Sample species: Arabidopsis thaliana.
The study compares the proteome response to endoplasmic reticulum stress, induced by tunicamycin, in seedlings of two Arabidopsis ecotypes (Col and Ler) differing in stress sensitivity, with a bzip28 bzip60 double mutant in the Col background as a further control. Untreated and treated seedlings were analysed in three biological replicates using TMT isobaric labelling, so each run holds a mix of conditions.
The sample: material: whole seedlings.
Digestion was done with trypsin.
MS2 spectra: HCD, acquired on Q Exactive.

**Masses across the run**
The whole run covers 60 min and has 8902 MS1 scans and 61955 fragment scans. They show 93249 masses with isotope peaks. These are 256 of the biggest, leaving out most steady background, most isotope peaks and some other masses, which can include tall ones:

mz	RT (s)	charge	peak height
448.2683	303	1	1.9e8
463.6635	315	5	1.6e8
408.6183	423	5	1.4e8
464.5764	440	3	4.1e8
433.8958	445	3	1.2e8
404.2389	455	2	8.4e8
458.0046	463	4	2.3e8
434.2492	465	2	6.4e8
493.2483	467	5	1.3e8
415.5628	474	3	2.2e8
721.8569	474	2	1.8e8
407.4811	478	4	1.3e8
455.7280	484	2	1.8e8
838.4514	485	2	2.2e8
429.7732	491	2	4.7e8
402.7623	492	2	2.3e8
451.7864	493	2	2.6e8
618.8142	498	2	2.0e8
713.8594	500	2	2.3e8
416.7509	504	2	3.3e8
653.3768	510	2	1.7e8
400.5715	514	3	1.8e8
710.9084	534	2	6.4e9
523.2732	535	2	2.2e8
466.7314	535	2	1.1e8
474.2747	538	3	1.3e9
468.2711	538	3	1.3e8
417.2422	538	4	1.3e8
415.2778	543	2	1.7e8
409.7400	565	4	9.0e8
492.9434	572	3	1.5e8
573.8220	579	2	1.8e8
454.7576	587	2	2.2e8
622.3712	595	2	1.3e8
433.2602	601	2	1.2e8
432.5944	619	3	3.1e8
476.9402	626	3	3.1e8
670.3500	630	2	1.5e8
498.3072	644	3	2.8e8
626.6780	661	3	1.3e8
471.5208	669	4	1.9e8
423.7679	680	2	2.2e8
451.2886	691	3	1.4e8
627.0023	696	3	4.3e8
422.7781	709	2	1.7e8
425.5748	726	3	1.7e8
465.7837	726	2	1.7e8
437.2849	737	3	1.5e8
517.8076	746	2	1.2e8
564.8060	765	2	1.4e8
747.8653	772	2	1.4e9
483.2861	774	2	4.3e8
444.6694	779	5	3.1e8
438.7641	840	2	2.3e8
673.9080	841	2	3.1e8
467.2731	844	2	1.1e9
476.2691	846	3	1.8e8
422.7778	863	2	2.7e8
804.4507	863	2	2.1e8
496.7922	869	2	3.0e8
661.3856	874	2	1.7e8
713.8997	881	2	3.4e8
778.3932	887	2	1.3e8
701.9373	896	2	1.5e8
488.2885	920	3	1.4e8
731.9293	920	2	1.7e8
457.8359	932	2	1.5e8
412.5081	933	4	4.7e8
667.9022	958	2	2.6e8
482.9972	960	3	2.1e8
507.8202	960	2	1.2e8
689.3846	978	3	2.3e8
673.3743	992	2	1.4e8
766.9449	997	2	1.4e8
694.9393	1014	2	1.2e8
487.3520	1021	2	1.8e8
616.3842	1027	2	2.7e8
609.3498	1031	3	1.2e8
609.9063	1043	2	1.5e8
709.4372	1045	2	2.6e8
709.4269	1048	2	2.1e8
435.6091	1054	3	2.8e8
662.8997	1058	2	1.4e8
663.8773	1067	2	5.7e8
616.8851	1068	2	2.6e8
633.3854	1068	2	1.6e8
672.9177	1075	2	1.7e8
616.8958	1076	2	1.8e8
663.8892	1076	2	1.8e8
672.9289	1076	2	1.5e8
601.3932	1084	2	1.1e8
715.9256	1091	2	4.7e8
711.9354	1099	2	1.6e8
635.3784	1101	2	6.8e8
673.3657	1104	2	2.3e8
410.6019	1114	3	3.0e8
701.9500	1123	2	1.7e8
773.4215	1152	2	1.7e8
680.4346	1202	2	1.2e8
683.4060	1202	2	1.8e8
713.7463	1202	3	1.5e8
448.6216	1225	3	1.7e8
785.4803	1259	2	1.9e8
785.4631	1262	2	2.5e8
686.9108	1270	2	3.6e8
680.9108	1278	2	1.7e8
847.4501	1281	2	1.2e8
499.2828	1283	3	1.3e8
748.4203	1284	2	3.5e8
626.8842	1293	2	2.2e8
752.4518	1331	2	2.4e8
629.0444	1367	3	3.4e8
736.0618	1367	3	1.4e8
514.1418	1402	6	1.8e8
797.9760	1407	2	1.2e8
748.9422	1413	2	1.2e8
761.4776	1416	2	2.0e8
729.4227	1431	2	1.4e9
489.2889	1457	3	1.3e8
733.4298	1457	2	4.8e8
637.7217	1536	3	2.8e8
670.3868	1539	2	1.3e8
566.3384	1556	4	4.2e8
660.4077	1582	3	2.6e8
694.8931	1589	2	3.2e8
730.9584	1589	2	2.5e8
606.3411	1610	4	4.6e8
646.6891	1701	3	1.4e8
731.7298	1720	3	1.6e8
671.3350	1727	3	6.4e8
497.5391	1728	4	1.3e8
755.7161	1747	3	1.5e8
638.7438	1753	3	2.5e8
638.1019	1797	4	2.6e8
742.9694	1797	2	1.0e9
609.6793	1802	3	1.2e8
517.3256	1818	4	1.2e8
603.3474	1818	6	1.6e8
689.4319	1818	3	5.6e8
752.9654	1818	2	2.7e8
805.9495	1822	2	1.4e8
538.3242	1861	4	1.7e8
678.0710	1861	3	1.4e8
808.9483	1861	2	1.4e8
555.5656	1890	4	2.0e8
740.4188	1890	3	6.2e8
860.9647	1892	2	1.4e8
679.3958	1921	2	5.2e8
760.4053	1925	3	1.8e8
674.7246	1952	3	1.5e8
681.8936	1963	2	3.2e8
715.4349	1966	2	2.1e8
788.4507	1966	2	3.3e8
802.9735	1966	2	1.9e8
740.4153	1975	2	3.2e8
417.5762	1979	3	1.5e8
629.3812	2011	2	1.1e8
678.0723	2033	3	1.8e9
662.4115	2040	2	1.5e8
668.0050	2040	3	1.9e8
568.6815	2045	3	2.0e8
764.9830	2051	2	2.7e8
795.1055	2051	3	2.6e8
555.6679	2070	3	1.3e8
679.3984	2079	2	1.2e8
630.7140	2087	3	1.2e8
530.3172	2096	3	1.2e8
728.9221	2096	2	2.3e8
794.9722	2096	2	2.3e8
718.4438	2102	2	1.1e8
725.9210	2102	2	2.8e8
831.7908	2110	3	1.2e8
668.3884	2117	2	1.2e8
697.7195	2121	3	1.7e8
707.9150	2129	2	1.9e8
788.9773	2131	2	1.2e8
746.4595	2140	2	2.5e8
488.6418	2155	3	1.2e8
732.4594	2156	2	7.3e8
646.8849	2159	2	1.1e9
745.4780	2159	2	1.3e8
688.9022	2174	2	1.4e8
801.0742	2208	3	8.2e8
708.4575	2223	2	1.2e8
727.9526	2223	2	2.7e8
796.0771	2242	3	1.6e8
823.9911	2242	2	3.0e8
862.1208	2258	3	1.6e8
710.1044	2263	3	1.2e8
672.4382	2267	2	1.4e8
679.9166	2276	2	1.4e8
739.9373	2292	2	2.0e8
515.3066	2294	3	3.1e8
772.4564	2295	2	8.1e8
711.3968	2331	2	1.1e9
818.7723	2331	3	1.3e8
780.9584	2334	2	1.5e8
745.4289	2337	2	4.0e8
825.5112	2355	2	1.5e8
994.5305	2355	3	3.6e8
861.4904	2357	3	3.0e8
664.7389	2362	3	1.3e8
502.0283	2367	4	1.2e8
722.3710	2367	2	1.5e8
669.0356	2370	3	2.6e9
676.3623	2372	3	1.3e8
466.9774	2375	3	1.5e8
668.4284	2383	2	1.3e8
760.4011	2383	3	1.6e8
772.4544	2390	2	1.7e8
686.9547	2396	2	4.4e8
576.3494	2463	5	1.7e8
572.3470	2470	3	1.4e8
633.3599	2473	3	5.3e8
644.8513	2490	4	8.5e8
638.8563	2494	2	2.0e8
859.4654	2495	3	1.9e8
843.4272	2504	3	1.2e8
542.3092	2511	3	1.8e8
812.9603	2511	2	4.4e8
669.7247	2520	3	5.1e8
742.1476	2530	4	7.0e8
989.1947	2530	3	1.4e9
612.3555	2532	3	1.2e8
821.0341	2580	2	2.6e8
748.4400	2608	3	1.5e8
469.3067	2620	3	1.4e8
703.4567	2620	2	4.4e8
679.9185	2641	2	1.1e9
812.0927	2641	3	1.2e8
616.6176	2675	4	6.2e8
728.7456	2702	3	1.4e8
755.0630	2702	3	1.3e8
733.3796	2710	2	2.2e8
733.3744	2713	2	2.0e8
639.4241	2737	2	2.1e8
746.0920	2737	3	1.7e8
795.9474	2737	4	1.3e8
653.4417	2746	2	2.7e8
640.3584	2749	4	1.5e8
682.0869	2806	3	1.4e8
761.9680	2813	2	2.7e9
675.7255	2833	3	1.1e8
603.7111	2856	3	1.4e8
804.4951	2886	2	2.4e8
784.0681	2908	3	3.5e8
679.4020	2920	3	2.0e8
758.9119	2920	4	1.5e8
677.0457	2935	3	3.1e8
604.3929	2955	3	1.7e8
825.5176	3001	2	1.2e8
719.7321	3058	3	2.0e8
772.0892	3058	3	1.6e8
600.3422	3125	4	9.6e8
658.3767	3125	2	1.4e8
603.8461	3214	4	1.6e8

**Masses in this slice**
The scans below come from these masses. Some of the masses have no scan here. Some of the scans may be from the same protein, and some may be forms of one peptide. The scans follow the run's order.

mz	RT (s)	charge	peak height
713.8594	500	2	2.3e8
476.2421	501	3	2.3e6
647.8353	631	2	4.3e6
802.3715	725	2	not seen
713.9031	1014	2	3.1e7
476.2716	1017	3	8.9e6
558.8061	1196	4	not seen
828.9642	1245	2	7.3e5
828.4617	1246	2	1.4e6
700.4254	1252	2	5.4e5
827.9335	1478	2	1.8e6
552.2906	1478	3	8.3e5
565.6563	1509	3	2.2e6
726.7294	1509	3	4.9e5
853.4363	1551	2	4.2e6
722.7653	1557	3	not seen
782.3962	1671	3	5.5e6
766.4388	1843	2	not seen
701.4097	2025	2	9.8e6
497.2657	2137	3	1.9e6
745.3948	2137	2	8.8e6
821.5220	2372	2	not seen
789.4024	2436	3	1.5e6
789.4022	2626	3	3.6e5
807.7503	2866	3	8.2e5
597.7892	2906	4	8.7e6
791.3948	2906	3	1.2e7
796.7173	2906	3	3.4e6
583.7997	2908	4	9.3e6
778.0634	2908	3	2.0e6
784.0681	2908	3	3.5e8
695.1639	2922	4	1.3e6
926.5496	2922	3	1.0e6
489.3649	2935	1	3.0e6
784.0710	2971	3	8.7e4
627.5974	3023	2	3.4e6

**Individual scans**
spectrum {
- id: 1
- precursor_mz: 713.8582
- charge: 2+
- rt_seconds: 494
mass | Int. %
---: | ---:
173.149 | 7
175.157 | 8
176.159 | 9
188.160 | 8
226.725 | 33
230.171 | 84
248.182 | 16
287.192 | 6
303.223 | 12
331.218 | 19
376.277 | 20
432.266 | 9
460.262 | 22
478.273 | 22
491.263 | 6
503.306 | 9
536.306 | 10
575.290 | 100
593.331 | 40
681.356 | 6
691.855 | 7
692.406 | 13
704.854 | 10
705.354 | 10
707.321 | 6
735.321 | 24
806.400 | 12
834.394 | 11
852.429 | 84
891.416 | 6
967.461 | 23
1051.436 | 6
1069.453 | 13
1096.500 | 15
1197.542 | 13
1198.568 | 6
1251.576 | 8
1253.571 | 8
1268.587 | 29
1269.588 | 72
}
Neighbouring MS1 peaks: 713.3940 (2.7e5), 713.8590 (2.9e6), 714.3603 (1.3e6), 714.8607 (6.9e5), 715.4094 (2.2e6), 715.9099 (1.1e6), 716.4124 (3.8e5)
Top candidate: (+229.16)-TEDC(+57.02)VGC(+57.02)K(+229.16) - probable, 90%
Ion assignments: 376.277 y1, 536.306 y2, 593.331 y3, 692.406 y4, 852.429 y5, 967.461 y6, 1096.500 y7, 331.218 b1, 460.262 b2, 575.290 b3, 735.321 b4, 834.394 b5, 891.416 b6, 1051.436 b7, 303.223 a1, 432.266 a2, 707.321 a4, 806.400 a5, 704.854 p-H2O 2+, 705.354 p-NH3 2+, 230.171 tag ion

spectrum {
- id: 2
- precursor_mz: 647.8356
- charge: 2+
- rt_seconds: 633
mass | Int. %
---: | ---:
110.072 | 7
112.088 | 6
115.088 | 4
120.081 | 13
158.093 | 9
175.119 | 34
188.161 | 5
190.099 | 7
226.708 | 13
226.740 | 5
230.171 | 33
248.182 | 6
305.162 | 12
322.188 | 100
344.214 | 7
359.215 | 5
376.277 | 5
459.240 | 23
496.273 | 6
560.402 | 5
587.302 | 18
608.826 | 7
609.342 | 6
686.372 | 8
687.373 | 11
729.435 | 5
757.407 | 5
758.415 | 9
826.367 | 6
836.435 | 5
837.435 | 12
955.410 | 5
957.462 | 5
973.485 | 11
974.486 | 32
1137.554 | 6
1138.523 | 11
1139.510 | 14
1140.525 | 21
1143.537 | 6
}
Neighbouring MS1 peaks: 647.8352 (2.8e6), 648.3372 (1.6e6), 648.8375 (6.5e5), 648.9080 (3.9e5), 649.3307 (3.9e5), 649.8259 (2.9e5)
Top candidate: (+229.16)-NDQVATDFR - probable, 90%
Ion assignments: 175.119 y1, 322.188 y2, 836.435 y7, 344.214 b1, 459.240 b2, 587.302 b3, 686.372 b4, 757.407 b5, 973.485 b7, 158.093 y1-NH3, 112.088 immonium R-NH3, 120.081 immonium F, 230.171 tag ion

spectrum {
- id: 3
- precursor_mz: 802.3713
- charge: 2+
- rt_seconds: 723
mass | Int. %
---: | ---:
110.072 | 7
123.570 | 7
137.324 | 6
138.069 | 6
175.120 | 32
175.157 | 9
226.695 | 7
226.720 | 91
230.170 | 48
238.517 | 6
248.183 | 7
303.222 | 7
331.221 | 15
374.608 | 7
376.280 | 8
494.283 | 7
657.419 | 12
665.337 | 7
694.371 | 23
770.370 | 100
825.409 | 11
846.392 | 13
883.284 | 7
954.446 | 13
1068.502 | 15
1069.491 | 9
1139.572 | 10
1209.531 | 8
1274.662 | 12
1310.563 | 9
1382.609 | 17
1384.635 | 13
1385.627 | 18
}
Top candidate: (+229.16)-TYAEMENVM(+15.99)DR - probable, 90%
Ion assignments: 175.120 y1, 331.221 b1, 494.283 b2, 694.371 b4, 825.409 b5, 954.446 b6, 1068.502 b7, 846.392 y7-CH4SO, 1209.531 y10-CH4SO, 303.222 a1, 770.370 p-CH4SO 2+, 230.170 tag ion, 1069.491 b7 iso1

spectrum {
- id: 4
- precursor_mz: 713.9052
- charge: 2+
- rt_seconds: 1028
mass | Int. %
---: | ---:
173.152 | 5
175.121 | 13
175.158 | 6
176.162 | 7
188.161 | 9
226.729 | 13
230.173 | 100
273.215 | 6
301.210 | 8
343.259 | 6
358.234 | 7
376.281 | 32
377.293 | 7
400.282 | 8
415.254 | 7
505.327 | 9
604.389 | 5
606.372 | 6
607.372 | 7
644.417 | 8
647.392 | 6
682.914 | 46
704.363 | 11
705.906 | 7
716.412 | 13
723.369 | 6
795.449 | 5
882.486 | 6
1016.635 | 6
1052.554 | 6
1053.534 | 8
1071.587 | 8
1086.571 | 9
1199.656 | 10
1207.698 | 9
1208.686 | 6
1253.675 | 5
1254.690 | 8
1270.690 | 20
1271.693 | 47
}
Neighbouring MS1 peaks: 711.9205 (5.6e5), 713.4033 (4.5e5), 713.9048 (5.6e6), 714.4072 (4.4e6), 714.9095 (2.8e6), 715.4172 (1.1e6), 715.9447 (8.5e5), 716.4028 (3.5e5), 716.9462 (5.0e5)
Top candidate: (+229.16)-FEESVTEK(+229.16) - probable, 90%
Ion assignments: 376.281 y1, 505.327 y2, 606.372 y3, 704.363 b4-H2O, 230.173 tag ion

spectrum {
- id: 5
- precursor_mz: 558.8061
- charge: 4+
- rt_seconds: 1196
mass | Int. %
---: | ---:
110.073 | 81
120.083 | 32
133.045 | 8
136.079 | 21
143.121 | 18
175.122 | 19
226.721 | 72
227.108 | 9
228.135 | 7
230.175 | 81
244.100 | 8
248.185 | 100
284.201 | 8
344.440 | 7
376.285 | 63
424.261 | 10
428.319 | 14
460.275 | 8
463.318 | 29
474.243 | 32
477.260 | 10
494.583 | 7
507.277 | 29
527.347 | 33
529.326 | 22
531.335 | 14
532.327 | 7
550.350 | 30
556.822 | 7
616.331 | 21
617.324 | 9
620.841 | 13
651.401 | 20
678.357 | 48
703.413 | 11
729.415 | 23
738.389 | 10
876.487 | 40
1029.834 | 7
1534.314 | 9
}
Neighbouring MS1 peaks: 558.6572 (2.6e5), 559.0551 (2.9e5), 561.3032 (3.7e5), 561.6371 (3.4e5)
Top candidate: (+229.16)-EEQIFHVQDPETSSK(+229.16) - confident, 99%
Ion assignments: 376.285 y1, 463.318 y2, 550.350 y3, 651.401 y4, 616.331 b3, 729.415 b4, 876.487 b5, 507.277 b6 2+, 620.841 b8 2+, 678.357 b9 2+, 460.275 a2, 227.108 int PE, 228.135 int VQ, 244.100 int QD, 110.073 immonium H, 120.083 immonium F, 230.175 tag ion, 617.324 b3 iso1

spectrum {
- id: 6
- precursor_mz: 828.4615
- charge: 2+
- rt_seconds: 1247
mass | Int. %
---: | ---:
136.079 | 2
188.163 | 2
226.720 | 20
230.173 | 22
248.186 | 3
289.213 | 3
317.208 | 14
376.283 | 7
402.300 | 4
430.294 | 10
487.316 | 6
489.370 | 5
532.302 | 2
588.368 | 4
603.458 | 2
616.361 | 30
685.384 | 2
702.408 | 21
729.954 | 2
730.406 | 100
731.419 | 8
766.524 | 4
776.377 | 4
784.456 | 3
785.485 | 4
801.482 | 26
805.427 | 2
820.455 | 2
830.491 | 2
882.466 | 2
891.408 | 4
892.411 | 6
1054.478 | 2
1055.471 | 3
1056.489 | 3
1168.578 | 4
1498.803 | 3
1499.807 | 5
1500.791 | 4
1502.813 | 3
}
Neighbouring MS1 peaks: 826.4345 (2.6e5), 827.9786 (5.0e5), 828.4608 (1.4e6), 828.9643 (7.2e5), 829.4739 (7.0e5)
Top candidate: (+229.16)-SSQEDDYILK(+229.16) - probable, 90%
Ion assignments: 376.283 y1, 489.370 y2, 317.208 b1, 532.302 b3, 776.377 b5, 891.408 b6, 1054.478 b7, 289.213 a1, 136.079 immonium Y, 230.173 tag ion

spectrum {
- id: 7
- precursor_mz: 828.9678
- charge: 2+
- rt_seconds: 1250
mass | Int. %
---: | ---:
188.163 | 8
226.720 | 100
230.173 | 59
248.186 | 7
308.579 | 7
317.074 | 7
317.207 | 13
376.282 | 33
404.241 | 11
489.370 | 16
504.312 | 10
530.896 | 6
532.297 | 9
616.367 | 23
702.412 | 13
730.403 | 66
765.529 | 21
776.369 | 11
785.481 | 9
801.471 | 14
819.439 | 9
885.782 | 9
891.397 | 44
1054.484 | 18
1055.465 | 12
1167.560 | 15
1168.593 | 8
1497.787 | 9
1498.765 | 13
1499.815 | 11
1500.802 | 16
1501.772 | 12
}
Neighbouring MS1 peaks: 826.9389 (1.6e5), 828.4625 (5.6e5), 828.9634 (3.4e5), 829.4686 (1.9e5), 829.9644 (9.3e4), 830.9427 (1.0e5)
Top candidate: (+229.16)-SSQEDDYILK(+229.16) at M+1 - confident, 99%
Ion assignments: 376.282 y1, 489.370 y2, 765.529 y4, 317.207 b1, 404.241 b2, 532.297 b3, 776.369 b5, 891.397 b6, 1054.484 b7, 1167.560 b8, 504.312 a3, 819.439 p-H2O 2+, 230.173 tag ion

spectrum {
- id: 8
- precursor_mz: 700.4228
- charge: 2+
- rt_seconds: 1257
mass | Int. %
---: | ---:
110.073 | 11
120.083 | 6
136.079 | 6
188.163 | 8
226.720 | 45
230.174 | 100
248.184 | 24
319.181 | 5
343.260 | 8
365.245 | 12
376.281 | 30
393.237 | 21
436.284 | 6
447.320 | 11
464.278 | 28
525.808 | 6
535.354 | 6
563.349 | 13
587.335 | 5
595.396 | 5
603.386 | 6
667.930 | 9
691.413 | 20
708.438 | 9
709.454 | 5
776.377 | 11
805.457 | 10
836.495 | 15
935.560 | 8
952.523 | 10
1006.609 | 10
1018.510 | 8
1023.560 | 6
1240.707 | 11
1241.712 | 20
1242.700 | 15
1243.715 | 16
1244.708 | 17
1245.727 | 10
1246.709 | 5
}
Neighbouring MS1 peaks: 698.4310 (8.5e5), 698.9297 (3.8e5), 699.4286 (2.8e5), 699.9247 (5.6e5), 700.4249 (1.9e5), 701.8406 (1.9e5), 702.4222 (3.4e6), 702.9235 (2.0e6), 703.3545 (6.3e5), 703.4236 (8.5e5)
Top candidate: (+229.16)-YAVQNFAK(+229.16) at M+1 - confident, 99%
Ion assignments: 376.281 y1, 447.320 y2, 708.438 y4, 836.495 y5, 935.560 y6, 1006.609 y7, 393.237 b1, 464.278 b2, 563.349 b3, 691.413 b4, 805.457 b5, 952.523 b6, 1023.560 b7, 365.245 a1, 436.284 a2, 535.354 a3, 120.083 immonium F, 136.079 immonium Y, 230.174 tag ion

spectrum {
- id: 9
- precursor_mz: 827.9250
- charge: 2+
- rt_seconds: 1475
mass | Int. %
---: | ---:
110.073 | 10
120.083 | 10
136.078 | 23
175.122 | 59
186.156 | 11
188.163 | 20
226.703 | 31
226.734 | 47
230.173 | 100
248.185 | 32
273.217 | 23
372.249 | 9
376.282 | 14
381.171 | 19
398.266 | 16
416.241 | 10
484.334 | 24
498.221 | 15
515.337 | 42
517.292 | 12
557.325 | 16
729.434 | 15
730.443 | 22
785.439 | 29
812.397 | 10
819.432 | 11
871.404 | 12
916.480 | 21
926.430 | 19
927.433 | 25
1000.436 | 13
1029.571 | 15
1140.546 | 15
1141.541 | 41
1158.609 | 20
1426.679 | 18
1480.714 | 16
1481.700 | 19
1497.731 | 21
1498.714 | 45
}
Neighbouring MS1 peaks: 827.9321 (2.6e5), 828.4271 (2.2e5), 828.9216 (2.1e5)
Top candidate: (+229.16)-GETMYDVDLVQR - probable, 90%
Ion assignments: 175.122 y1, 515.337 y4, 729.434 y6, 416.241 b2, 517.292 b3, 926.430 b6, 1140.546 b8, 819.432 p-NH3 2+, 136.078 immonium Y, 230.173 tag ion

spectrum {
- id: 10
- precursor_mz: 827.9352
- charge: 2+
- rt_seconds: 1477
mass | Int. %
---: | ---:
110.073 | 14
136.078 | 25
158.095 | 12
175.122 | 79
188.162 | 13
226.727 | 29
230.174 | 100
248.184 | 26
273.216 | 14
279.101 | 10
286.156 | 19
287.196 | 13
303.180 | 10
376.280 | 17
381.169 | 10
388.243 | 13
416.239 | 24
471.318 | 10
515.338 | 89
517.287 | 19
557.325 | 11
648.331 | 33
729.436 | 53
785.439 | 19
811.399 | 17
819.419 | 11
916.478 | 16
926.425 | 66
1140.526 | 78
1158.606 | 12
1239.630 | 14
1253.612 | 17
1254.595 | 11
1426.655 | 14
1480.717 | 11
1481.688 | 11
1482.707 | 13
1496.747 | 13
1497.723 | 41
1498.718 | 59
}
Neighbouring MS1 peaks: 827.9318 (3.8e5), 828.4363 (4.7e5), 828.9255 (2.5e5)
Same precursor as scan 9 and at about the same time. Recurring here: scan 9's b2, b3, b6, b8, y1, y4 and y6.
Top candidate: (+229.16)-GETMYDVDLVQR - confident, 99%
Ion assignments: 175.122 y1, 303.180 y2, 515.338 y4, 729.436 y6, 1239.630 y10, 287.196 b1, 416.239 b2, 517.287 b3, 648.331 b4, 811.399 b5, 926.425 b6, 1140.526 b8, 1253.612 b9, 158.095 y1-NH3, 286.156 y2-NH3, 388.243 a2, 819.419 p-NH3 2+, 279.101 int YD, 136.078 immonium Y, 230.174 tag ion, 1254.595 b9 iso1

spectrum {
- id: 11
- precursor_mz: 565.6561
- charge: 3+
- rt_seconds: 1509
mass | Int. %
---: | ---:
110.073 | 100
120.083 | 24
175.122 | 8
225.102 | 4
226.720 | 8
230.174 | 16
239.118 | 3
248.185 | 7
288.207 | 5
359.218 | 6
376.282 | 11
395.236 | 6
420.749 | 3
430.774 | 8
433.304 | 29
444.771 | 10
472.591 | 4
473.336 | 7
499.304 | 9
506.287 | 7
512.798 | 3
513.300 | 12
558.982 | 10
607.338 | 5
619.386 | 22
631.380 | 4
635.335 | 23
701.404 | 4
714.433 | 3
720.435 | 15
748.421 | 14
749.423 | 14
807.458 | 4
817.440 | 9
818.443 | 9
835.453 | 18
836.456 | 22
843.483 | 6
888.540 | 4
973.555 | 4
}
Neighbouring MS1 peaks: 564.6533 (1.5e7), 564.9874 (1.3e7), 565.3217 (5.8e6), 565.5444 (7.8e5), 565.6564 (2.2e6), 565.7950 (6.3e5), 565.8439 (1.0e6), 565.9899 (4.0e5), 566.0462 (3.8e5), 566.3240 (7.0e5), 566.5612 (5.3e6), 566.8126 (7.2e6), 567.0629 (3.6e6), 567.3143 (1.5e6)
Top candidate: (+229.16)-EFELSHTWGK(+229.16) at M+3 - confident, 99%
Ion assignments: 376.282 y1, 433.304 y2, 619.386 y3, 720.435 y4, 359.218 b1, 506.287 b2, 635.335 b3, 748.421 b4, 835.453 b5, 817.440 b5-H2O, 607.338 a3, 807.458 a5, 558.982 p-NH3 3+, 225.102 int SH, 239.118 int HT, 110.073 immonium H, 120.083 immonium F, 230.174 tag ion, 749.423 b4 iso1, 818.443 b5-H2O iso1, 836.456 b5 iso1

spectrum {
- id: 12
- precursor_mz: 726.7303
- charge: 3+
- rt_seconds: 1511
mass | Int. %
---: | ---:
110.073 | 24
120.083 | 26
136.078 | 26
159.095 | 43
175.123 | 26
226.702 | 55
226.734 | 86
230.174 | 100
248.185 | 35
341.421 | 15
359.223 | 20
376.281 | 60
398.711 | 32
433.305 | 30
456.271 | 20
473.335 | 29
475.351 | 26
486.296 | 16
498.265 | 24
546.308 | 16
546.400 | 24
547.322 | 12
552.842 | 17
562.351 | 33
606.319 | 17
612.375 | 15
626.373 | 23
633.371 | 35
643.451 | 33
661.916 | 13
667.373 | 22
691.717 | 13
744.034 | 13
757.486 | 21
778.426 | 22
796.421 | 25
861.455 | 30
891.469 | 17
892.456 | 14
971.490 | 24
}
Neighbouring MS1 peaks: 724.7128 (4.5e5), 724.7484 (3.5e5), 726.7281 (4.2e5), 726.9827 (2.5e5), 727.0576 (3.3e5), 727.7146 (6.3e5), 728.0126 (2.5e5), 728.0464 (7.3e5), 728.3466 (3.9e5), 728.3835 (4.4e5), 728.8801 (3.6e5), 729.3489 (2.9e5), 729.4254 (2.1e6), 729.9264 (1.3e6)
Top candidate: (+229.16)-EPPNEQAVLNMYEGK(+229.16) at M+1 - likely, 75% / (+229.16)-EPPNEQAVLN(+0.98)MYEGK(+229.16) - unlikely, 20%
Ion assignments (first sequence): 376.281 y1, 433.305 y2, 562.351 y3, 861.455 y13 2+, 359.223 b1, 456.271 b2, 667.373 b4, 796.421 b5, 136.078 immonium Y, 230.174 tag ion

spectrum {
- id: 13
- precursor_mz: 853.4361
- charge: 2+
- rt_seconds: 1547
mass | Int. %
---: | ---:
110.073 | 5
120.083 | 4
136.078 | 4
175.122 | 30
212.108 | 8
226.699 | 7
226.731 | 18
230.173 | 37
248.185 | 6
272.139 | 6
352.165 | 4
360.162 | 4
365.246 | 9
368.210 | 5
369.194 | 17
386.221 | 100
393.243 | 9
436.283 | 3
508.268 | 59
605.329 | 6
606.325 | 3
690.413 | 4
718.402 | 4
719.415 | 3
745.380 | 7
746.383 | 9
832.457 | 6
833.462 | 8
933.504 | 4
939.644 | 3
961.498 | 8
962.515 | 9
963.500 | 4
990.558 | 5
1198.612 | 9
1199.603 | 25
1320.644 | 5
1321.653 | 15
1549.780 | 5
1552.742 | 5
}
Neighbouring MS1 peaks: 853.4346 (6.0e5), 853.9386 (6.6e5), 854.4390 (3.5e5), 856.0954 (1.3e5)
Top candidate: (+229.16)-YDPINEPFDPNR - confident, 99%
Ion assignments: 175.122 y1, 386.221 y3, 745.380 y6, 1198.612 y10, 393.243 b1, 508.268 b2, 605.329 b3, 718.402 b4, 832.457 b5, 961.498 b6, 1320.644 b9, 272.139 y2-NH3, 368.210 y3-H2O, 369.194 y3-NH3, 365.246 a1, 690.413 a4, 933.504 a6, 212.108 int PN, 360.162 int PFD, 120.083 immonium F, 136.078 immonium Y, 230.173 tag ion, 606.325 b3 iso1, 719.415 b4 iso1, 962.515 b6 iso1

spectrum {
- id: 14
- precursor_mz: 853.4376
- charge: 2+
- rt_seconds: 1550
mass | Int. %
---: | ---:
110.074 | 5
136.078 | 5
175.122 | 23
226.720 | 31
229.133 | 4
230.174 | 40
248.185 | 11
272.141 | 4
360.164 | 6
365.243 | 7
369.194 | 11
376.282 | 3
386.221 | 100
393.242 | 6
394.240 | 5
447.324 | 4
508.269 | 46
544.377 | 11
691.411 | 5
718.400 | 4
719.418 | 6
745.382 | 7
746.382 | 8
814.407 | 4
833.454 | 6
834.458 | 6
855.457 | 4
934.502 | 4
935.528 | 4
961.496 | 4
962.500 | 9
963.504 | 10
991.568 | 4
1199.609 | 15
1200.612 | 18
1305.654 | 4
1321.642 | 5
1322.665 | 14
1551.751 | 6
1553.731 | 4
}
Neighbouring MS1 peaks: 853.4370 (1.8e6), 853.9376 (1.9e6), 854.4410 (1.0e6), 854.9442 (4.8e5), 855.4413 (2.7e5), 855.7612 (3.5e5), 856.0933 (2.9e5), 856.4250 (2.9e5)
Same precursor as scan 13 and at about the same time. Shared peaks include that scan's b1, b2, b4, b6, y1, y3 and y6.
Top candidate: (+229.16)-YDPINEPFDPNR - confident, 99%
Ion assignments: 175.122 y1, 386.221 y3, 745.382 y6, 393.242 b1, 508.269 b2, 718.400 b4, 961.496 b6, 272.141 y2-NH3, 369.194 y3-NH3, 365.243 a1, 360.164 int PFD, 136.078 immonium Y, 230.174 tag ion

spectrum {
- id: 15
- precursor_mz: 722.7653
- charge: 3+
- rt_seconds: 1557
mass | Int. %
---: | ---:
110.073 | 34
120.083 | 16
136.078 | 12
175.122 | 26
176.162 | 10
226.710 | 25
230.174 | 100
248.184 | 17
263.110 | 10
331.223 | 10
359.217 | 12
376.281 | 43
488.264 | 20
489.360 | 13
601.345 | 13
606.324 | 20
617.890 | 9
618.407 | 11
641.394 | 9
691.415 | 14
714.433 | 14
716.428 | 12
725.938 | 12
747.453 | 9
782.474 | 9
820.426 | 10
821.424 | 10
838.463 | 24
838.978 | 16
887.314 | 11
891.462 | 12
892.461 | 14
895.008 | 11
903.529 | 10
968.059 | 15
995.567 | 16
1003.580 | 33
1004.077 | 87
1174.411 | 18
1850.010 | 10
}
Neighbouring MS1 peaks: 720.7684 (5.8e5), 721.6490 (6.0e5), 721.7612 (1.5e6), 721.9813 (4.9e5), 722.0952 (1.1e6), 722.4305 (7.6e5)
Top candidate: (+229.16)-EELLSEK(+229.16)EEEIK(+229.16) at M+3 - confident, 99%
Ion assignments: 376.281 y1, 489.360 y2, 618.407 y3, 747.453 y4, 359.217 b1, 488.264 b2, 601.345 b3, 714.433 b4, 716.428 y8-H2O 2+, 331.223 a1, 230.174 tag ion

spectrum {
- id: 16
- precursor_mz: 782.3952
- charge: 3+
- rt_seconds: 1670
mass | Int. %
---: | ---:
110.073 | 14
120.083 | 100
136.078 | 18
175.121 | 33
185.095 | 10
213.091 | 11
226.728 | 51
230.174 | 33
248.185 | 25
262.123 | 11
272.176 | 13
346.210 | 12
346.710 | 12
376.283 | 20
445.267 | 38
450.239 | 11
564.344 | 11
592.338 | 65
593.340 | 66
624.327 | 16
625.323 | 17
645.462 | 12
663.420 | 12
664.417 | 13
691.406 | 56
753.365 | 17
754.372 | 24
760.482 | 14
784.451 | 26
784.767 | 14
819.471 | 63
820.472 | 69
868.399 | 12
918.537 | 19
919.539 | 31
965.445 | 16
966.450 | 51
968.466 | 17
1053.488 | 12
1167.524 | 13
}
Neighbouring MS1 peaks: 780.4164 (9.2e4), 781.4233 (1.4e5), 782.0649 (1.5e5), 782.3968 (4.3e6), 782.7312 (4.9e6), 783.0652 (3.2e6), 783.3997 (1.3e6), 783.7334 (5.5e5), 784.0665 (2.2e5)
Top candidate: (+229.16)-SQFVQVFNNSPDETAYNR - confident, 99%
Ion assignments: 175.121 y1, 753.365 y6, 868.399 y7, 965.445 y8, 445.267 b2, 592.338 b3, 691.406 b4, 819.471 b5, 918.537 b6, 564.344 a3, 663.420 a4, 185.095 int SP, 213.091 int PD, 262.123 int FN, 120.083 immonium F, 136.078 immonium Y, 230.174 tag ion

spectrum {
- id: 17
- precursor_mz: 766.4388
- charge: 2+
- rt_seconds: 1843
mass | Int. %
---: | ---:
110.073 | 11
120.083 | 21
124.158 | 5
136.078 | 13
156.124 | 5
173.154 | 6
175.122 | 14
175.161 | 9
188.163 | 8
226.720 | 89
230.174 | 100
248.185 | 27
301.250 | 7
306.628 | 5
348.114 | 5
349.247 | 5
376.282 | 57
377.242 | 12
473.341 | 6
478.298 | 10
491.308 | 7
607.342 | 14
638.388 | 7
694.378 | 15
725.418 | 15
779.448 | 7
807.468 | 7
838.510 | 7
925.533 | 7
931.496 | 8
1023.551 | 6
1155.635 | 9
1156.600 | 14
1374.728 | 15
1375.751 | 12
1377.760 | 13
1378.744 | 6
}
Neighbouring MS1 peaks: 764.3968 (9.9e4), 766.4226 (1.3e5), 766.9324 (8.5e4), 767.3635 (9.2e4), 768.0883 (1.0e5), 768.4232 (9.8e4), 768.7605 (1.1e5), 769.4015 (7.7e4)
Top candidate: (+229.16)-FTESISFDK(+229.16) - confident, 99%
Ion assignments: 376.282 y1, 491.308 y2, 638.388 y3, 725.418 y4, 838.510 y5, 925.533 y6, 1155.635 y8, 377.242 b1, 478.298 b2, 607.342 b3, 694.378 b4, 807.468 b5, 1156.600 b8, 1023.551 b7-H2O, 349.247 a1, 120.083 immonium F, 230.174 tag ion

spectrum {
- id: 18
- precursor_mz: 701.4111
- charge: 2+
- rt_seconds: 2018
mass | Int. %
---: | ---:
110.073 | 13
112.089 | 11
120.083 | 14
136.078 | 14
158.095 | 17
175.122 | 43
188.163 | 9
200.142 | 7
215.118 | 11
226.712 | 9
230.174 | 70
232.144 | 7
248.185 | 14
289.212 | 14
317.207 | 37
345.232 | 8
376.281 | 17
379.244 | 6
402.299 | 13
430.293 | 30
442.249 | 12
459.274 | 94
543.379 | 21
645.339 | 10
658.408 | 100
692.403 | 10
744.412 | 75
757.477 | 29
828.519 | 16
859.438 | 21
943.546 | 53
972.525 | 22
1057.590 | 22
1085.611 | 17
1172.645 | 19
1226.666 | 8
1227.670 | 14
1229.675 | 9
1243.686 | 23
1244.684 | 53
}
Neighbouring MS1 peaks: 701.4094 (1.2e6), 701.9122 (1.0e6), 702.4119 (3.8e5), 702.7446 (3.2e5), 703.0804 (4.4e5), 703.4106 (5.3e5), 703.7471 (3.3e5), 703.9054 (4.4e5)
Top candidate: (+229.16)-SLLDVADNLGR - confident, 99%
Ion assignments: 175.122 y1, 232.144 y2, 345.232 y3, 459.274 y4, 645.339 y6, 744.412 y7, 859.438 y8, 972.525 y9, 1085.611 y10, 317.207 b1, 430.293 b2, 543.379 b3, 658.408 b4, 757.477 b5, 828.519 b6, 943.546 b7, 1057.590 b8, 158.095 y1-NH3, 215.118 y2-NH3, 442.249 y4-NH3, 289.212 a1, 402.299 a2, 692.403 p-H2O 2+, 112.089 immonium R-NH3, 230.174 tag ion

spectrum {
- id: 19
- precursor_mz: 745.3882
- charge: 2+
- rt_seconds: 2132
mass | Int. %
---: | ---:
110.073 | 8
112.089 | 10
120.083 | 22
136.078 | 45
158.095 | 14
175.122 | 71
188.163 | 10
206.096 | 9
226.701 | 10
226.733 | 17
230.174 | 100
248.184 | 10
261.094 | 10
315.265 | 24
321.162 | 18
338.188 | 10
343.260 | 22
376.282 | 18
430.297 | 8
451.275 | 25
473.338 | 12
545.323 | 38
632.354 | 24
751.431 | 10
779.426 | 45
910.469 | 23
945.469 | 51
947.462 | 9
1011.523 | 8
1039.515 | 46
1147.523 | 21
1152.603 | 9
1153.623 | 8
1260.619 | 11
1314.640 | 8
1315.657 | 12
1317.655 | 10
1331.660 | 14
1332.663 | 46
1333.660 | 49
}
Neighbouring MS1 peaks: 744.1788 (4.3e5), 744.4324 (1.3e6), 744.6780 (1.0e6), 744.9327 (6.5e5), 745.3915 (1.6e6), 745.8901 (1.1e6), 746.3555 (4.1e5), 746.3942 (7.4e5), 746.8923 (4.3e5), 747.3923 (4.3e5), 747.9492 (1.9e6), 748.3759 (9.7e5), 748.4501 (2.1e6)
Top candidate: (+229.16)-LSDSFMELYR - confident, 99%
Ion assignments: 175.122 y1, 338.188 y2, 451.275 y3, 945.469 y7, 1147.523 y9, 343.260 b1, 430.297 b2, 545.323 b3, 632.354 b4, 779.426 b5, 910.469 b6, 1039.515 b7, 1152.603 b8, 1315.657 b9, 158.095 y1-NH3, 321.162 y2-NH3, 315.265 a1, 751.431 a5, 1011.523 a7, 261.094 int ME, 112.089 immonium R-NH3, 120.083 immonium F, 136.078 immonium Y, 230.174 tag ion, 1153.623 b8 iso1

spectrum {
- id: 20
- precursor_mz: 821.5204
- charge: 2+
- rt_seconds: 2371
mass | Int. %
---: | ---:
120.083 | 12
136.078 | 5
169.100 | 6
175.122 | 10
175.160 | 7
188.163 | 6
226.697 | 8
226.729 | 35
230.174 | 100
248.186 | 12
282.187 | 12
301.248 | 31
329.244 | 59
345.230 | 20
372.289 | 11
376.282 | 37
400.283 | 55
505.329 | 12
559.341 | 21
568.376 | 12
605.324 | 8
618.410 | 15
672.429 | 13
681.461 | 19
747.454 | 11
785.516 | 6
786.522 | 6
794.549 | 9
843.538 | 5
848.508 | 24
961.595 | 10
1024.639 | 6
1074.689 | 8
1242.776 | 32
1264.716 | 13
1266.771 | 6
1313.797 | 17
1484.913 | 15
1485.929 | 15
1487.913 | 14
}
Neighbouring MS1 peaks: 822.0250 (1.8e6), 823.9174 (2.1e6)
Top candidate: (+229.16)-VAPALITELEK(+229.16) - confident, 99%
Ion assignments: 376.282 y1, 505.329 y2, 618.410 y3, 747.454 y4, 848.508 y5, 961.595 y6, 1074.689 y7, 1242.776 y9, 1313.797 y10, 329.244 b1, 400.283 b2, 568.376 b4, 681.461 b5, 794.549 b6, 1024.639 b8, 1266.771 b10, 301.248 a1, 372.289 a2, 169.100 int AP, 282.187 int PAL, 230.174 tag ion

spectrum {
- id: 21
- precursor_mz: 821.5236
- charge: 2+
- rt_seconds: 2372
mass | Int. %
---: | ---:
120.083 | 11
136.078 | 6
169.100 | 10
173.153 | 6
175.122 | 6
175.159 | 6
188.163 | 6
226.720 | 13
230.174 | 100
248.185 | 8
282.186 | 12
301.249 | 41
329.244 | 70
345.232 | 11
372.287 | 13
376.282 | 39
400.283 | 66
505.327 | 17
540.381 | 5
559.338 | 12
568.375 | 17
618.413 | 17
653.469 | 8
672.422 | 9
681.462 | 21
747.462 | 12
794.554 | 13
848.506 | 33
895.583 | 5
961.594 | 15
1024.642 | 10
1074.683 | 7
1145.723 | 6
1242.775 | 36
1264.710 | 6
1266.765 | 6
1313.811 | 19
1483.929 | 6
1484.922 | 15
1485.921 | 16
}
The same precursor as scan 20 and at about the same time. The peaks in common include scan 20's y2, y3, y4, y5, y6, y7, y9 and y10.
Top candidate: (+229.16)-VAPALITELEK(+229.16) - confident, 99%
Ion assignments: 376.282 y1, 505.327 y2, 618.413 y3, 747.462 y4, 848.506 y5, 961.594 y6, 1074.683 y7, 1145.723 y8, 1242.775 y9, 1313.811 y10, 329.244 b1, 400.283 b2, 568.375 b4, 681.462 b5, 794.554 b6, 1024.642 b8, 1266.765 b10, 301.249 a1, 372.287 a2, 540.381 a4, 653.469 a5, 169.100 int AP, 282.186 int PAL, 230.174 tag ion

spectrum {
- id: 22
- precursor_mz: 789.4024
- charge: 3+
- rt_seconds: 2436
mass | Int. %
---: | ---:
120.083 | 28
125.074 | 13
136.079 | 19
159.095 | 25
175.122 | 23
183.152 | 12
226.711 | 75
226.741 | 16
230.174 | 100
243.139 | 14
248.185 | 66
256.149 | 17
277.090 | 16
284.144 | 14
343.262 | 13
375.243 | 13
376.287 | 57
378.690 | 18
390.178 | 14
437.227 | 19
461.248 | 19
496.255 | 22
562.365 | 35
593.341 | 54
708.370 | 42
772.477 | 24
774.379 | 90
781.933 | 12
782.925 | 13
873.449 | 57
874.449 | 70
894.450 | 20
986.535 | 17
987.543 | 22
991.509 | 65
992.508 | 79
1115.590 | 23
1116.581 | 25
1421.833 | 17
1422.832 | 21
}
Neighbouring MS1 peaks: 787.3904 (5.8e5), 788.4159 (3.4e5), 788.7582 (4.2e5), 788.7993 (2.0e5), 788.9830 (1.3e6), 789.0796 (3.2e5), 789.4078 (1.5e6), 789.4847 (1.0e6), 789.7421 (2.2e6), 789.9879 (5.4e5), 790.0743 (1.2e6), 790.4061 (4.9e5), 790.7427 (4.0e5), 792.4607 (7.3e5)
Top candidate: (+229.16)-AC(+57.02)PTDVLEM(+15.99)IPWDGC(+57.02)K(+229.16) - confident, 99%
Ion assignments: 376.287 y1, 593.341 y3, 708.370 y4, 894.450 y5, 991.509 y6, 496.255 y6 2+, 461.248 b2, 774.379 b5, 873.449 b6, 986.535 b7, 1115.590 b8, 390.178 int LEM(+15.99), 159.095 immonium W, 230.174 tag ion, 992.508 y6 iso1, 1116.581 b8 iso1

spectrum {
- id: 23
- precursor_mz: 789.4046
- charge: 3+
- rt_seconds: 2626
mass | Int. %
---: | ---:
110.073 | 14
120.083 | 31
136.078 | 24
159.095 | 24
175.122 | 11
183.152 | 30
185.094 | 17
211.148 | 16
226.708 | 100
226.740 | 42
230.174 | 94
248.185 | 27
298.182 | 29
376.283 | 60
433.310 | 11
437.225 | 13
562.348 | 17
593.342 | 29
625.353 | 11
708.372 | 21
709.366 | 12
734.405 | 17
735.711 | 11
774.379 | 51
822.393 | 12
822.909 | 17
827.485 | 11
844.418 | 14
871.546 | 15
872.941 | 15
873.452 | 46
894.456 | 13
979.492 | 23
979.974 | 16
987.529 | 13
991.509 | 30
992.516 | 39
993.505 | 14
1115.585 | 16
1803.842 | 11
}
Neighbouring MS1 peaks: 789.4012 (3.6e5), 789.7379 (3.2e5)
Same precursor as scan 22, but 3 min later. Shared peaks include that scan's b5, b6, b8, y1, y3, y4, y5 and y6.
Top candidate: (+229.16)-AC(+57.02)PTDVLEM(+15.99)IPWDGC(+57.02)K(+229.16) - confident, 99%
Ion assignments: 376.283 y1, 593.342 y3, 708.372 y4, 894.456 y5, 991.509 y6, 774.379 b5, 873.452 b6, 1115.585 b8, 159.095 immonium W, 230.174 tag ion, 709.366 y4 iso1

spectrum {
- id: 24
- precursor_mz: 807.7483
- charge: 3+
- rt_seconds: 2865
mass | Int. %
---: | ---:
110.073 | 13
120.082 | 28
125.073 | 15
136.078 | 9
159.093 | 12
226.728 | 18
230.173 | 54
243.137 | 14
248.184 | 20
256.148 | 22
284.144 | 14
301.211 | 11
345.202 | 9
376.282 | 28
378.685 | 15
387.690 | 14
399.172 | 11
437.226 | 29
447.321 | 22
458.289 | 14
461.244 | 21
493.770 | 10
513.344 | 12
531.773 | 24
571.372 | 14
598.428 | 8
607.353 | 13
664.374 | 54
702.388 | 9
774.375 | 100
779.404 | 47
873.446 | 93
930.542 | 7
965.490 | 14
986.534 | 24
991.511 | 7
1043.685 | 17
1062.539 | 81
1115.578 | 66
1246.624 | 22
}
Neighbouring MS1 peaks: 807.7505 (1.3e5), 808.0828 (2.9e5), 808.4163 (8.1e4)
Relative to scan 23, the neutral mass is about 55.03 Da heavier. The peaks in common include scan 23's b5, b6 and b8.
Top candidate: (+229.16)-AC(+57.02)PTDVLEMIPWDGC(+57.02)K(+229.16)A - confident, 99%
Ion assignments: 447.321 y2, 607.353 y3, 664.374 y4, 779.404 y5, 965.490 y6, 1062.539 y7, 531.773 y7 2+, 301.211 b1, 461.244 b2, 774.375 b5, 873.446 b6, 986.534 b7, 1115.578 b8, 1246.624 b9, 243.137 int LE, 256.148 int PW-CO, 284.144 int PW, 399.172 int PWD, 159.093 immonium W, 230.173 tag ion

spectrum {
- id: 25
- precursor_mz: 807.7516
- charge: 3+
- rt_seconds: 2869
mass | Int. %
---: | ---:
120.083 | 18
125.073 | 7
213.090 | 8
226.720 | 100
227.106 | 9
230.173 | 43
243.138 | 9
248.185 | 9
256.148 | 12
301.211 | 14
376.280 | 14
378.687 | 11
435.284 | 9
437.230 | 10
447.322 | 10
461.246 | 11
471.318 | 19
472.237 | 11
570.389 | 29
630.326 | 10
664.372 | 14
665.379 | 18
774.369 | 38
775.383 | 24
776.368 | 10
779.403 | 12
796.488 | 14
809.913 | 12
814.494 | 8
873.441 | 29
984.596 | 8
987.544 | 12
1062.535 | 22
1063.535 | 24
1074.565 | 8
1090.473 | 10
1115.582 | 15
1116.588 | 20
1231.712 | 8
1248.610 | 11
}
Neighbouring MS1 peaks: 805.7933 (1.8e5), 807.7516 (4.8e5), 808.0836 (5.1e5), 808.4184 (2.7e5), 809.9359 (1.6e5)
The same precursor as scan 24 and at about the same time. Shared peaks include that scan's b2, b5, b6, b8, y2, y4, y5 and y7.
Top candidate: (+229.16)-AC(+57.02)PTDVLEMIPWDGC(+57.02)K(+229.16)A - confident, 99%
Ion assignments: 447.322 y2, 664.372 y4, 779.403 y5, 1062.535 y7, 301.211 b1, 461.246 b2, 774.369 b5, 873.441 b6, 1115.582 b8, 230.173 tag ion, 775.383 b5 iso1, 1063.535 y7 iso1, 1116.588 b8 iso1

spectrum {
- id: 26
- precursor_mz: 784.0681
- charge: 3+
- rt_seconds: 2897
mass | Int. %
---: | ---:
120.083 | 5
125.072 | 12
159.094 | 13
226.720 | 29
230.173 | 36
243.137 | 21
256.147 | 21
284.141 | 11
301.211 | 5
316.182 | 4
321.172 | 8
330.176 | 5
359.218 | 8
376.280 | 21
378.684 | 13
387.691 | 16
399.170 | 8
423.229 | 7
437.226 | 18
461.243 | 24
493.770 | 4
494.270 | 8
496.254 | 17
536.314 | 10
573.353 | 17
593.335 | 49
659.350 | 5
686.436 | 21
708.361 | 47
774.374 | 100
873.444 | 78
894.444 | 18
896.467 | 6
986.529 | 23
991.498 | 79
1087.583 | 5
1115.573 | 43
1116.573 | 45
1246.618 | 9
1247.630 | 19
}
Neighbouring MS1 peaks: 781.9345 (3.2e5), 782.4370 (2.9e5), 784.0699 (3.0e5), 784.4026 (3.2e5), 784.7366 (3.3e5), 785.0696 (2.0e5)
Against scan 22, the neutral mass is about 16.00 Da lighter. The peaks in common include that scan's b7, b8, y1, y3, y4, y5, y6 and y6 2+.
Top candidate: (+229.16)-AC(+57.02)PTDVLEMIPWDGC(+57.02)K(+229.16) - confident, 99%
Ion assignments: 376.280 y1, 536.314 y2, 593.335 y3, 708.361 y4, 894.444 y5, 991.498 y6, 496.254 y6 2+, 301.211 b1, 461.243 b2, 659.350 b4, 774.374 b5, 873.444 b6, 986.529 b7, 1115.573 b8, 1246.618 b9, 1087.583 a8, 243.137 int LE, 256.147 int PW-CO, 284.141 int PW, 399.170 int PWD, 159.094 immonium W, 230.173 tag ion, 1116.573 b8 iso1

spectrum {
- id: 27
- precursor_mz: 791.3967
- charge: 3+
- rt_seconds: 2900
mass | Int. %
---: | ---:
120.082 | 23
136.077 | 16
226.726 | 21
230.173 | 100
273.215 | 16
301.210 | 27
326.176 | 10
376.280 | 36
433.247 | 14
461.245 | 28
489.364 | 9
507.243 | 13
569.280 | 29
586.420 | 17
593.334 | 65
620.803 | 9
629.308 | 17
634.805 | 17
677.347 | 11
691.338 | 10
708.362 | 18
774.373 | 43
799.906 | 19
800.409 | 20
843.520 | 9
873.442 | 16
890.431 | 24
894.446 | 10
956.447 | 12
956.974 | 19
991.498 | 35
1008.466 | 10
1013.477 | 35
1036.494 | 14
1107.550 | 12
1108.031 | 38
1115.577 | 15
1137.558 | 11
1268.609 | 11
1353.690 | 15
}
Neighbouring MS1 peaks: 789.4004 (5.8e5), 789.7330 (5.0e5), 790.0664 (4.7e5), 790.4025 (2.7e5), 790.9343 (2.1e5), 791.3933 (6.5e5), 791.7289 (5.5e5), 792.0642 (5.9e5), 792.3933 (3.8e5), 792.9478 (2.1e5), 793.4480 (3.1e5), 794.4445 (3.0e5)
Top candidate: no reliable match

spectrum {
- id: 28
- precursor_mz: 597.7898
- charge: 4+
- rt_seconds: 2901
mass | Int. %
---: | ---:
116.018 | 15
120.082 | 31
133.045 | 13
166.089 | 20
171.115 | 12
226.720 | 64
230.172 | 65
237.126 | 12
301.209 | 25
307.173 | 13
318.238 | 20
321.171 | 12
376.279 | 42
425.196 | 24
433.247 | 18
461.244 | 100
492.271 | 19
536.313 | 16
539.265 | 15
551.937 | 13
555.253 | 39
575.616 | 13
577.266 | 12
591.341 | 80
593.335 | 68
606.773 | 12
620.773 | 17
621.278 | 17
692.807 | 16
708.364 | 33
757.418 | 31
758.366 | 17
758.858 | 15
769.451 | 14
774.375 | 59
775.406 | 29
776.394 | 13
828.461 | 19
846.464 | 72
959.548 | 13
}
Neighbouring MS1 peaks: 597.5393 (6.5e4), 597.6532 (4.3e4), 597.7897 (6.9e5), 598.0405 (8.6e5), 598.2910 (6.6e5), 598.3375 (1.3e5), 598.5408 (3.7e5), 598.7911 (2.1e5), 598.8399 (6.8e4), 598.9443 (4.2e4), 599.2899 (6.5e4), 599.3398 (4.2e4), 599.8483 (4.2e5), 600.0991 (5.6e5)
Compared with scan 26, the neutral mass is about 37.95 Da heavier. The peaks in common include scan 26's b1, b2, b5, y1, y2, y3 and y4.
Top candidate: (+229.16)-AC(+57.02)PTDVLEMIPWDGC(+57.02)K(+229.16) with a calcium ion in place of two protons (+37.947 Da) (unlocalised) - probable, 90%
Ion assignments: 376.279 y1, 536.313 y2, 593.335 y3, 708.364 y4, 301.209 b1, 461.244 b2, 774.375 b5, 692.807 y9-H2O 2+, 433.247 a2, 133.045 immonium C(cam), 230.172 tag ion

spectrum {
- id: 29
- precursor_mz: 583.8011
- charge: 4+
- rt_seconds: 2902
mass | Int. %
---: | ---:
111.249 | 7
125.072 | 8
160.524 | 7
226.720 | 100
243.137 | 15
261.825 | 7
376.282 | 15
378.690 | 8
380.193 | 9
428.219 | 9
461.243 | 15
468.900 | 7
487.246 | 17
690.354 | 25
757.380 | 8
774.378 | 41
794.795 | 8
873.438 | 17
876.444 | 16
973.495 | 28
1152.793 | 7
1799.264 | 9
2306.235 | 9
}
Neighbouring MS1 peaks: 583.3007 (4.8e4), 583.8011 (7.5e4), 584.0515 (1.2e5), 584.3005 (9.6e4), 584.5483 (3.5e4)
Top candidate: (+229.16)-AC(+57.02)PTDVLEMIPWD(-18.01)GC(+57.02)K(+229.16) - possible, 40%
Ion assignments: 376.282 y1, 690.354 y4, 876.444 y5, 973.495 y6, 487.246 y6 2+, 461.243 b2, 774.378 b5, 873.438 b6, 243.137 int LE

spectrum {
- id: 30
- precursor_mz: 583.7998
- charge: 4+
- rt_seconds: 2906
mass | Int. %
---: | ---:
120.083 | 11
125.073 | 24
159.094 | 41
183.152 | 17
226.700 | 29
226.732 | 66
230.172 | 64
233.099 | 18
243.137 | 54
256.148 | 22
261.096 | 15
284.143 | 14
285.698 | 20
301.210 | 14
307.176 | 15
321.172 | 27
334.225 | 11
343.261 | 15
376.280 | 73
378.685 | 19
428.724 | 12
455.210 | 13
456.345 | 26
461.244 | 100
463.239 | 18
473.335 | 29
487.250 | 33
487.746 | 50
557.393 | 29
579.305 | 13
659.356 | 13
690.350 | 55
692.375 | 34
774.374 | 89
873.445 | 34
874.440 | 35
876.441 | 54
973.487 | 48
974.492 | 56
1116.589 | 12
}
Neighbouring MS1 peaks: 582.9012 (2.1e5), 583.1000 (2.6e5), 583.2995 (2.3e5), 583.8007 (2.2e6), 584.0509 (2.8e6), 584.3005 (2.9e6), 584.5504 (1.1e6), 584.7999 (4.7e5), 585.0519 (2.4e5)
Relative to scan 26, the neutral mass is about 18.01 Da lighter. The peaks in common include that scan's b1, b2, b4, b5, b6 and y1. Shifted by that mass, divided by the ion's charge: that scan's y4 to 690.350, y5 to 876.441, y6 to 973.487, y6 2+ to 487.250.
Top candidate: (+229.16)-AC(+57.02)PTDVLEMIPWD(-18.01)GC(+57.02)K(+229.16) - probable, 90%
Ion assignments: 376.280 y1, 690.350 y4, 876.441 y5, 973.487 y6, 487.250 y6 2+, 301.210 b1, 461.244 b2, 659.356 b4, 774.374 b5, 873.445 b6, 579.305 p-H2O 4+, 233.099 int EM-CO, 243.137 int LE, 256.148 int PW-CO, 261.096 int EM, 284.143 int PW, 159.094 immonium W, 230.172 tag ion, 874.440 b6 iso1, 974.492 y6 iso1

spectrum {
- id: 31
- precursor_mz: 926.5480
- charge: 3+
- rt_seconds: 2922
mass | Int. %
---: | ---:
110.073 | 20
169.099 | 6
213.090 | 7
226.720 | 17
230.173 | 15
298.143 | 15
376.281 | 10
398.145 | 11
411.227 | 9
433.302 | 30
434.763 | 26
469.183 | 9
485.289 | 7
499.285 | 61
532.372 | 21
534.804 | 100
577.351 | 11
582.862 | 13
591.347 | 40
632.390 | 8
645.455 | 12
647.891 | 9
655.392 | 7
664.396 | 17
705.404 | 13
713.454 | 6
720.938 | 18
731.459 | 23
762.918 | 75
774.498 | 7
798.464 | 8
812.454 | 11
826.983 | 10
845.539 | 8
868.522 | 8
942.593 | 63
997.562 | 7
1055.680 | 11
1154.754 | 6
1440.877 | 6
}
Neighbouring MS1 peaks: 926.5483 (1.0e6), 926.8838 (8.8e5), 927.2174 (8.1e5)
Top candidate: (+229.16)-TLTSVHEAILDDVVLPAEIVGK(+229.16) - confident, 99%
Ion assignments: 376.281 y1, 433.302 y2, 532.372 y3, 645.455 y4, 774.498 y5, 845.539 y6, 942.593 y7, 1055.680 y8, 1154.754 y9, 632.390 b4, 731.459 b5, 868.522 b6, 434.763 b6 2+, 997.562 b7, 499.285 b7 2+, 534.804 b8 2+, 591.347 b9 2+, 647.891 b10 2+, 705.404 b11 2+, 762.918 b12 2+, 812.454 b13 2+, 713.454 b5-H2O, 169.099 int PA, 298.143 int PAE, 411.227 int LPAE, 110.073 immonium H, 230.173 tag ion

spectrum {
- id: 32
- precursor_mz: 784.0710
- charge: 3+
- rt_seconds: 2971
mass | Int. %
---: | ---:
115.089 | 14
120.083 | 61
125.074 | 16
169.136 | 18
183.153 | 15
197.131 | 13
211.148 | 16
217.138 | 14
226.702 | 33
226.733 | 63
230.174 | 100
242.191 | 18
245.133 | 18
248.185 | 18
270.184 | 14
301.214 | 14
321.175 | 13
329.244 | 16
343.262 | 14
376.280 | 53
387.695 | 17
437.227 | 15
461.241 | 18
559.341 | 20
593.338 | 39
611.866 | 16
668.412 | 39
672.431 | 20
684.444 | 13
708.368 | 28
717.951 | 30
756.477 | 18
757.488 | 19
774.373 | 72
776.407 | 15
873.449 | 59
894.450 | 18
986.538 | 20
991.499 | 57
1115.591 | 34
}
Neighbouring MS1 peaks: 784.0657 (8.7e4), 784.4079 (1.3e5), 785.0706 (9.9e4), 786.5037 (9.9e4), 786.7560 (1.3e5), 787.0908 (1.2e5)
Same precursor as scan 26. Shared peaks include that scan's b6, b7, b8, y1, y3, y4, y5 and y6.
Top candidate: (+229.16)-AC(+57.02)PTDVLEMIPWDGC(+57.02)K(+229.16) - confident, 99%
Ion assignments: 376.280 y1, 593.338 y3, 708.368 y4, 894.450 y5, 991.499 y6, 301.214 b1, 461.241 b2, 774.373 b5, 873.449 b6, 986.538 b7, 1115.591 b8, 230.174 tag ion

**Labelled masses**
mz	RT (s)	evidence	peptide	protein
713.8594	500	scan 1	(+229.16)-TEDC(+57.02)VGC(+57.02)K(+229.16)	psaC
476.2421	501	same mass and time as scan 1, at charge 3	(+229.16)-TEDC(+57.02)VGC(+57.02)K(+229.16)	psaC
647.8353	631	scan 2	(+229.16)-NDQVATDFR	At5g10920
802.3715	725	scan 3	(+229.16)-TYAEMENVM(+15.99)DR	Mge2
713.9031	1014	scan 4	(+229.16)-FEESVTEK(+229.16)	At5g10920
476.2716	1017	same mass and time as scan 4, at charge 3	(+229.16)-FEESVTEK(+229.16)	At5g10920
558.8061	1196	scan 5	(+229.16)-EEQIFHVQDPETSSK(+229.16)	RAF24
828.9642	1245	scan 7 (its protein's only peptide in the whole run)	(+229.16)-SSQEDDYILK(+229.16) at M+1	RPI4 (rests on one peptide)
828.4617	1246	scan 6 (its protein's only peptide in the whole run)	(+229.16)-SSQEDDYILK(+229.16)	RPI4 (rests on one peptide)
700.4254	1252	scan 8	(+229.16)-YAVQNFAK(+229.16) at M+1	Mge2
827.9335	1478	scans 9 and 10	(+229.16)-GETMYDVDLVQR	RPT3
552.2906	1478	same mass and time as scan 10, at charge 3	(+229.16)-GETMYDVDLVQR	RPT3
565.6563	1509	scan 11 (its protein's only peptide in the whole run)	(+229.16)-EFELSHTWGK(+229.16) at M+3	HDT1 (rests on one peptide)
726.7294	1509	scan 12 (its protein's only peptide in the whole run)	(+229.16)-EPPNEQAVLNMYEGK(+229.16) at M+1 (uncertain)	PFD2 (rests on one peptide)
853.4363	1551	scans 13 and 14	(+229.16)-YDPINEPFDPNR	Mge2
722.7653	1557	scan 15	(+229.16)-EELLSEK(+229.16)EEEIK(+229.16) at M+3	Mge2
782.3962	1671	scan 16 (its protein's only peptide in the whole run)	(+229.16)-SQFVQVFNNSPDETAYNR	SEC23B (rests on one peptide)
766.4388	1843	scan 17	(+229.16)-FTESISFDK(+229.16)	At5g10920
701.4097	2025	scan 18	(+229.16)-SLLDVADNLGR	Mge2
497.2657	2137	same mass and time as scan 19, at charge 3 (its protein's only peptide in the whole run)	(+229.16)-LSDSFMELYR	TIF3H1 (rests on one peptide)
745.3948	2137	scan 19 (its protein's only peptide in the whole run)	(+229.16)-LSDSFMELYR	TIF3H1 (rests on one peptide)
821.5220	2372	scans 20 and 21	(+229.16)-VAPALITELEK(+229.16)	RPT3
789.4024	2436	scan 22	(+229.16)-AC(+57.02)PTDVLEM(+15.99)IPWDGC(+57.02)K(+229.16)	psaC
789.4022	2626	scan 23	(+229.16)-AC(+57.02)PTDVLEM(+15.99)IPWDGC(+57.02)K(+229.16)	psaC
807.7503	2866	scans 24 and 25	(+229.16)-AC(+57.02)PTDVLEMIPWDGC(+57.02)K(+229.16)A	psaC
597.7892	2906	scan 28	(+229.16)-AC(+57.02)PTDVLEMIPWDGC(+57.02)K(+229.16) with a calcium ion in place of two protons (+37.947 Da) (unlocalised)	psaC
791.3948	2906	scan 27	unknown	-
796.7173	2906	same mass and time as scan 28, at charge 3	(+229.16)-AC(+57.02)PTDVLEMIPWDGC(+57.02)K(+229.16) plus a calcium ion in place of two protons (+37.947 Da), site not determined	psaC
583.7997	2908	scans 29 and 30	(+229.16)-AC(+57.02)PTDVLEMIPWD(-18.01)GC(+57.02)K(+229.16)	psaC
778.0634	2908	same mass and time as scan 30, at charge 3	(+229.16)-AC(+57.02)PTDVLEMIPWD(-18.01)GC(+57.02)K(+229.16)	psaC
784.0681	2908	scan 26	(+229.16)-AC(+57.02)PTDVLEMIPWDGC(+57.02)K(+229.16)	psaC
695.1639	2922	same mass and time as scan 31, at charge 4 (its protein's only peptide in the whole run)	(+229.16)-TLTSVHEAILDDVVLPAEIVGK(+229.16)	RPS7A (rests on one peptide)
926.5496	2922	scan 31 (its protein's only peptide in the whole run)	(+229.16)-TLTSVHEAILDDVVLPAEIVGK(+229.16)	RPS7A (rests on one peptide)
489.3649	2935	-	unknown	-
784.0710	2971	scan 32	(+229.16)-AC(+57.02)PTDVLEMIPWDGC(+57.02)K(+229.16)	psaC
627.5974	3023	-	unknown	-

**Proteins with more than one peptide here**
- Scans 1, 22, 23, 24, 25, 26, 28, 30 and 32: 3 peptides of Photosystem I iron-sulfur center (psaC, P62090). These scans cover residues 20-36 and 45-52 of its 81 residues. Scan 29 may belong here too.
- Scans 2, 4 and 17: 3 peptides of Argininosuccinate lyase, chloroplastic (At5g10920, Q9LEU8). These scans cover residues 65-72, 76-84 and 166-174 of its 517 residues.
- Scans 3, 8, 13, 14, 15 and 18: 5 peptides of GrpE protein homolog 2, mitochondrial (Mge2, Q8LB47). These scans cover residues 152-163, 172-182, 193-211 and 262-273 of its 327 residues.
- Scans 9, 10, 20 and 21: 2 peptides of Root phototropism protein 3 (RPT3, Q9FMF5). These scans cover residues 408-418 and 441-452 of its 746 residues.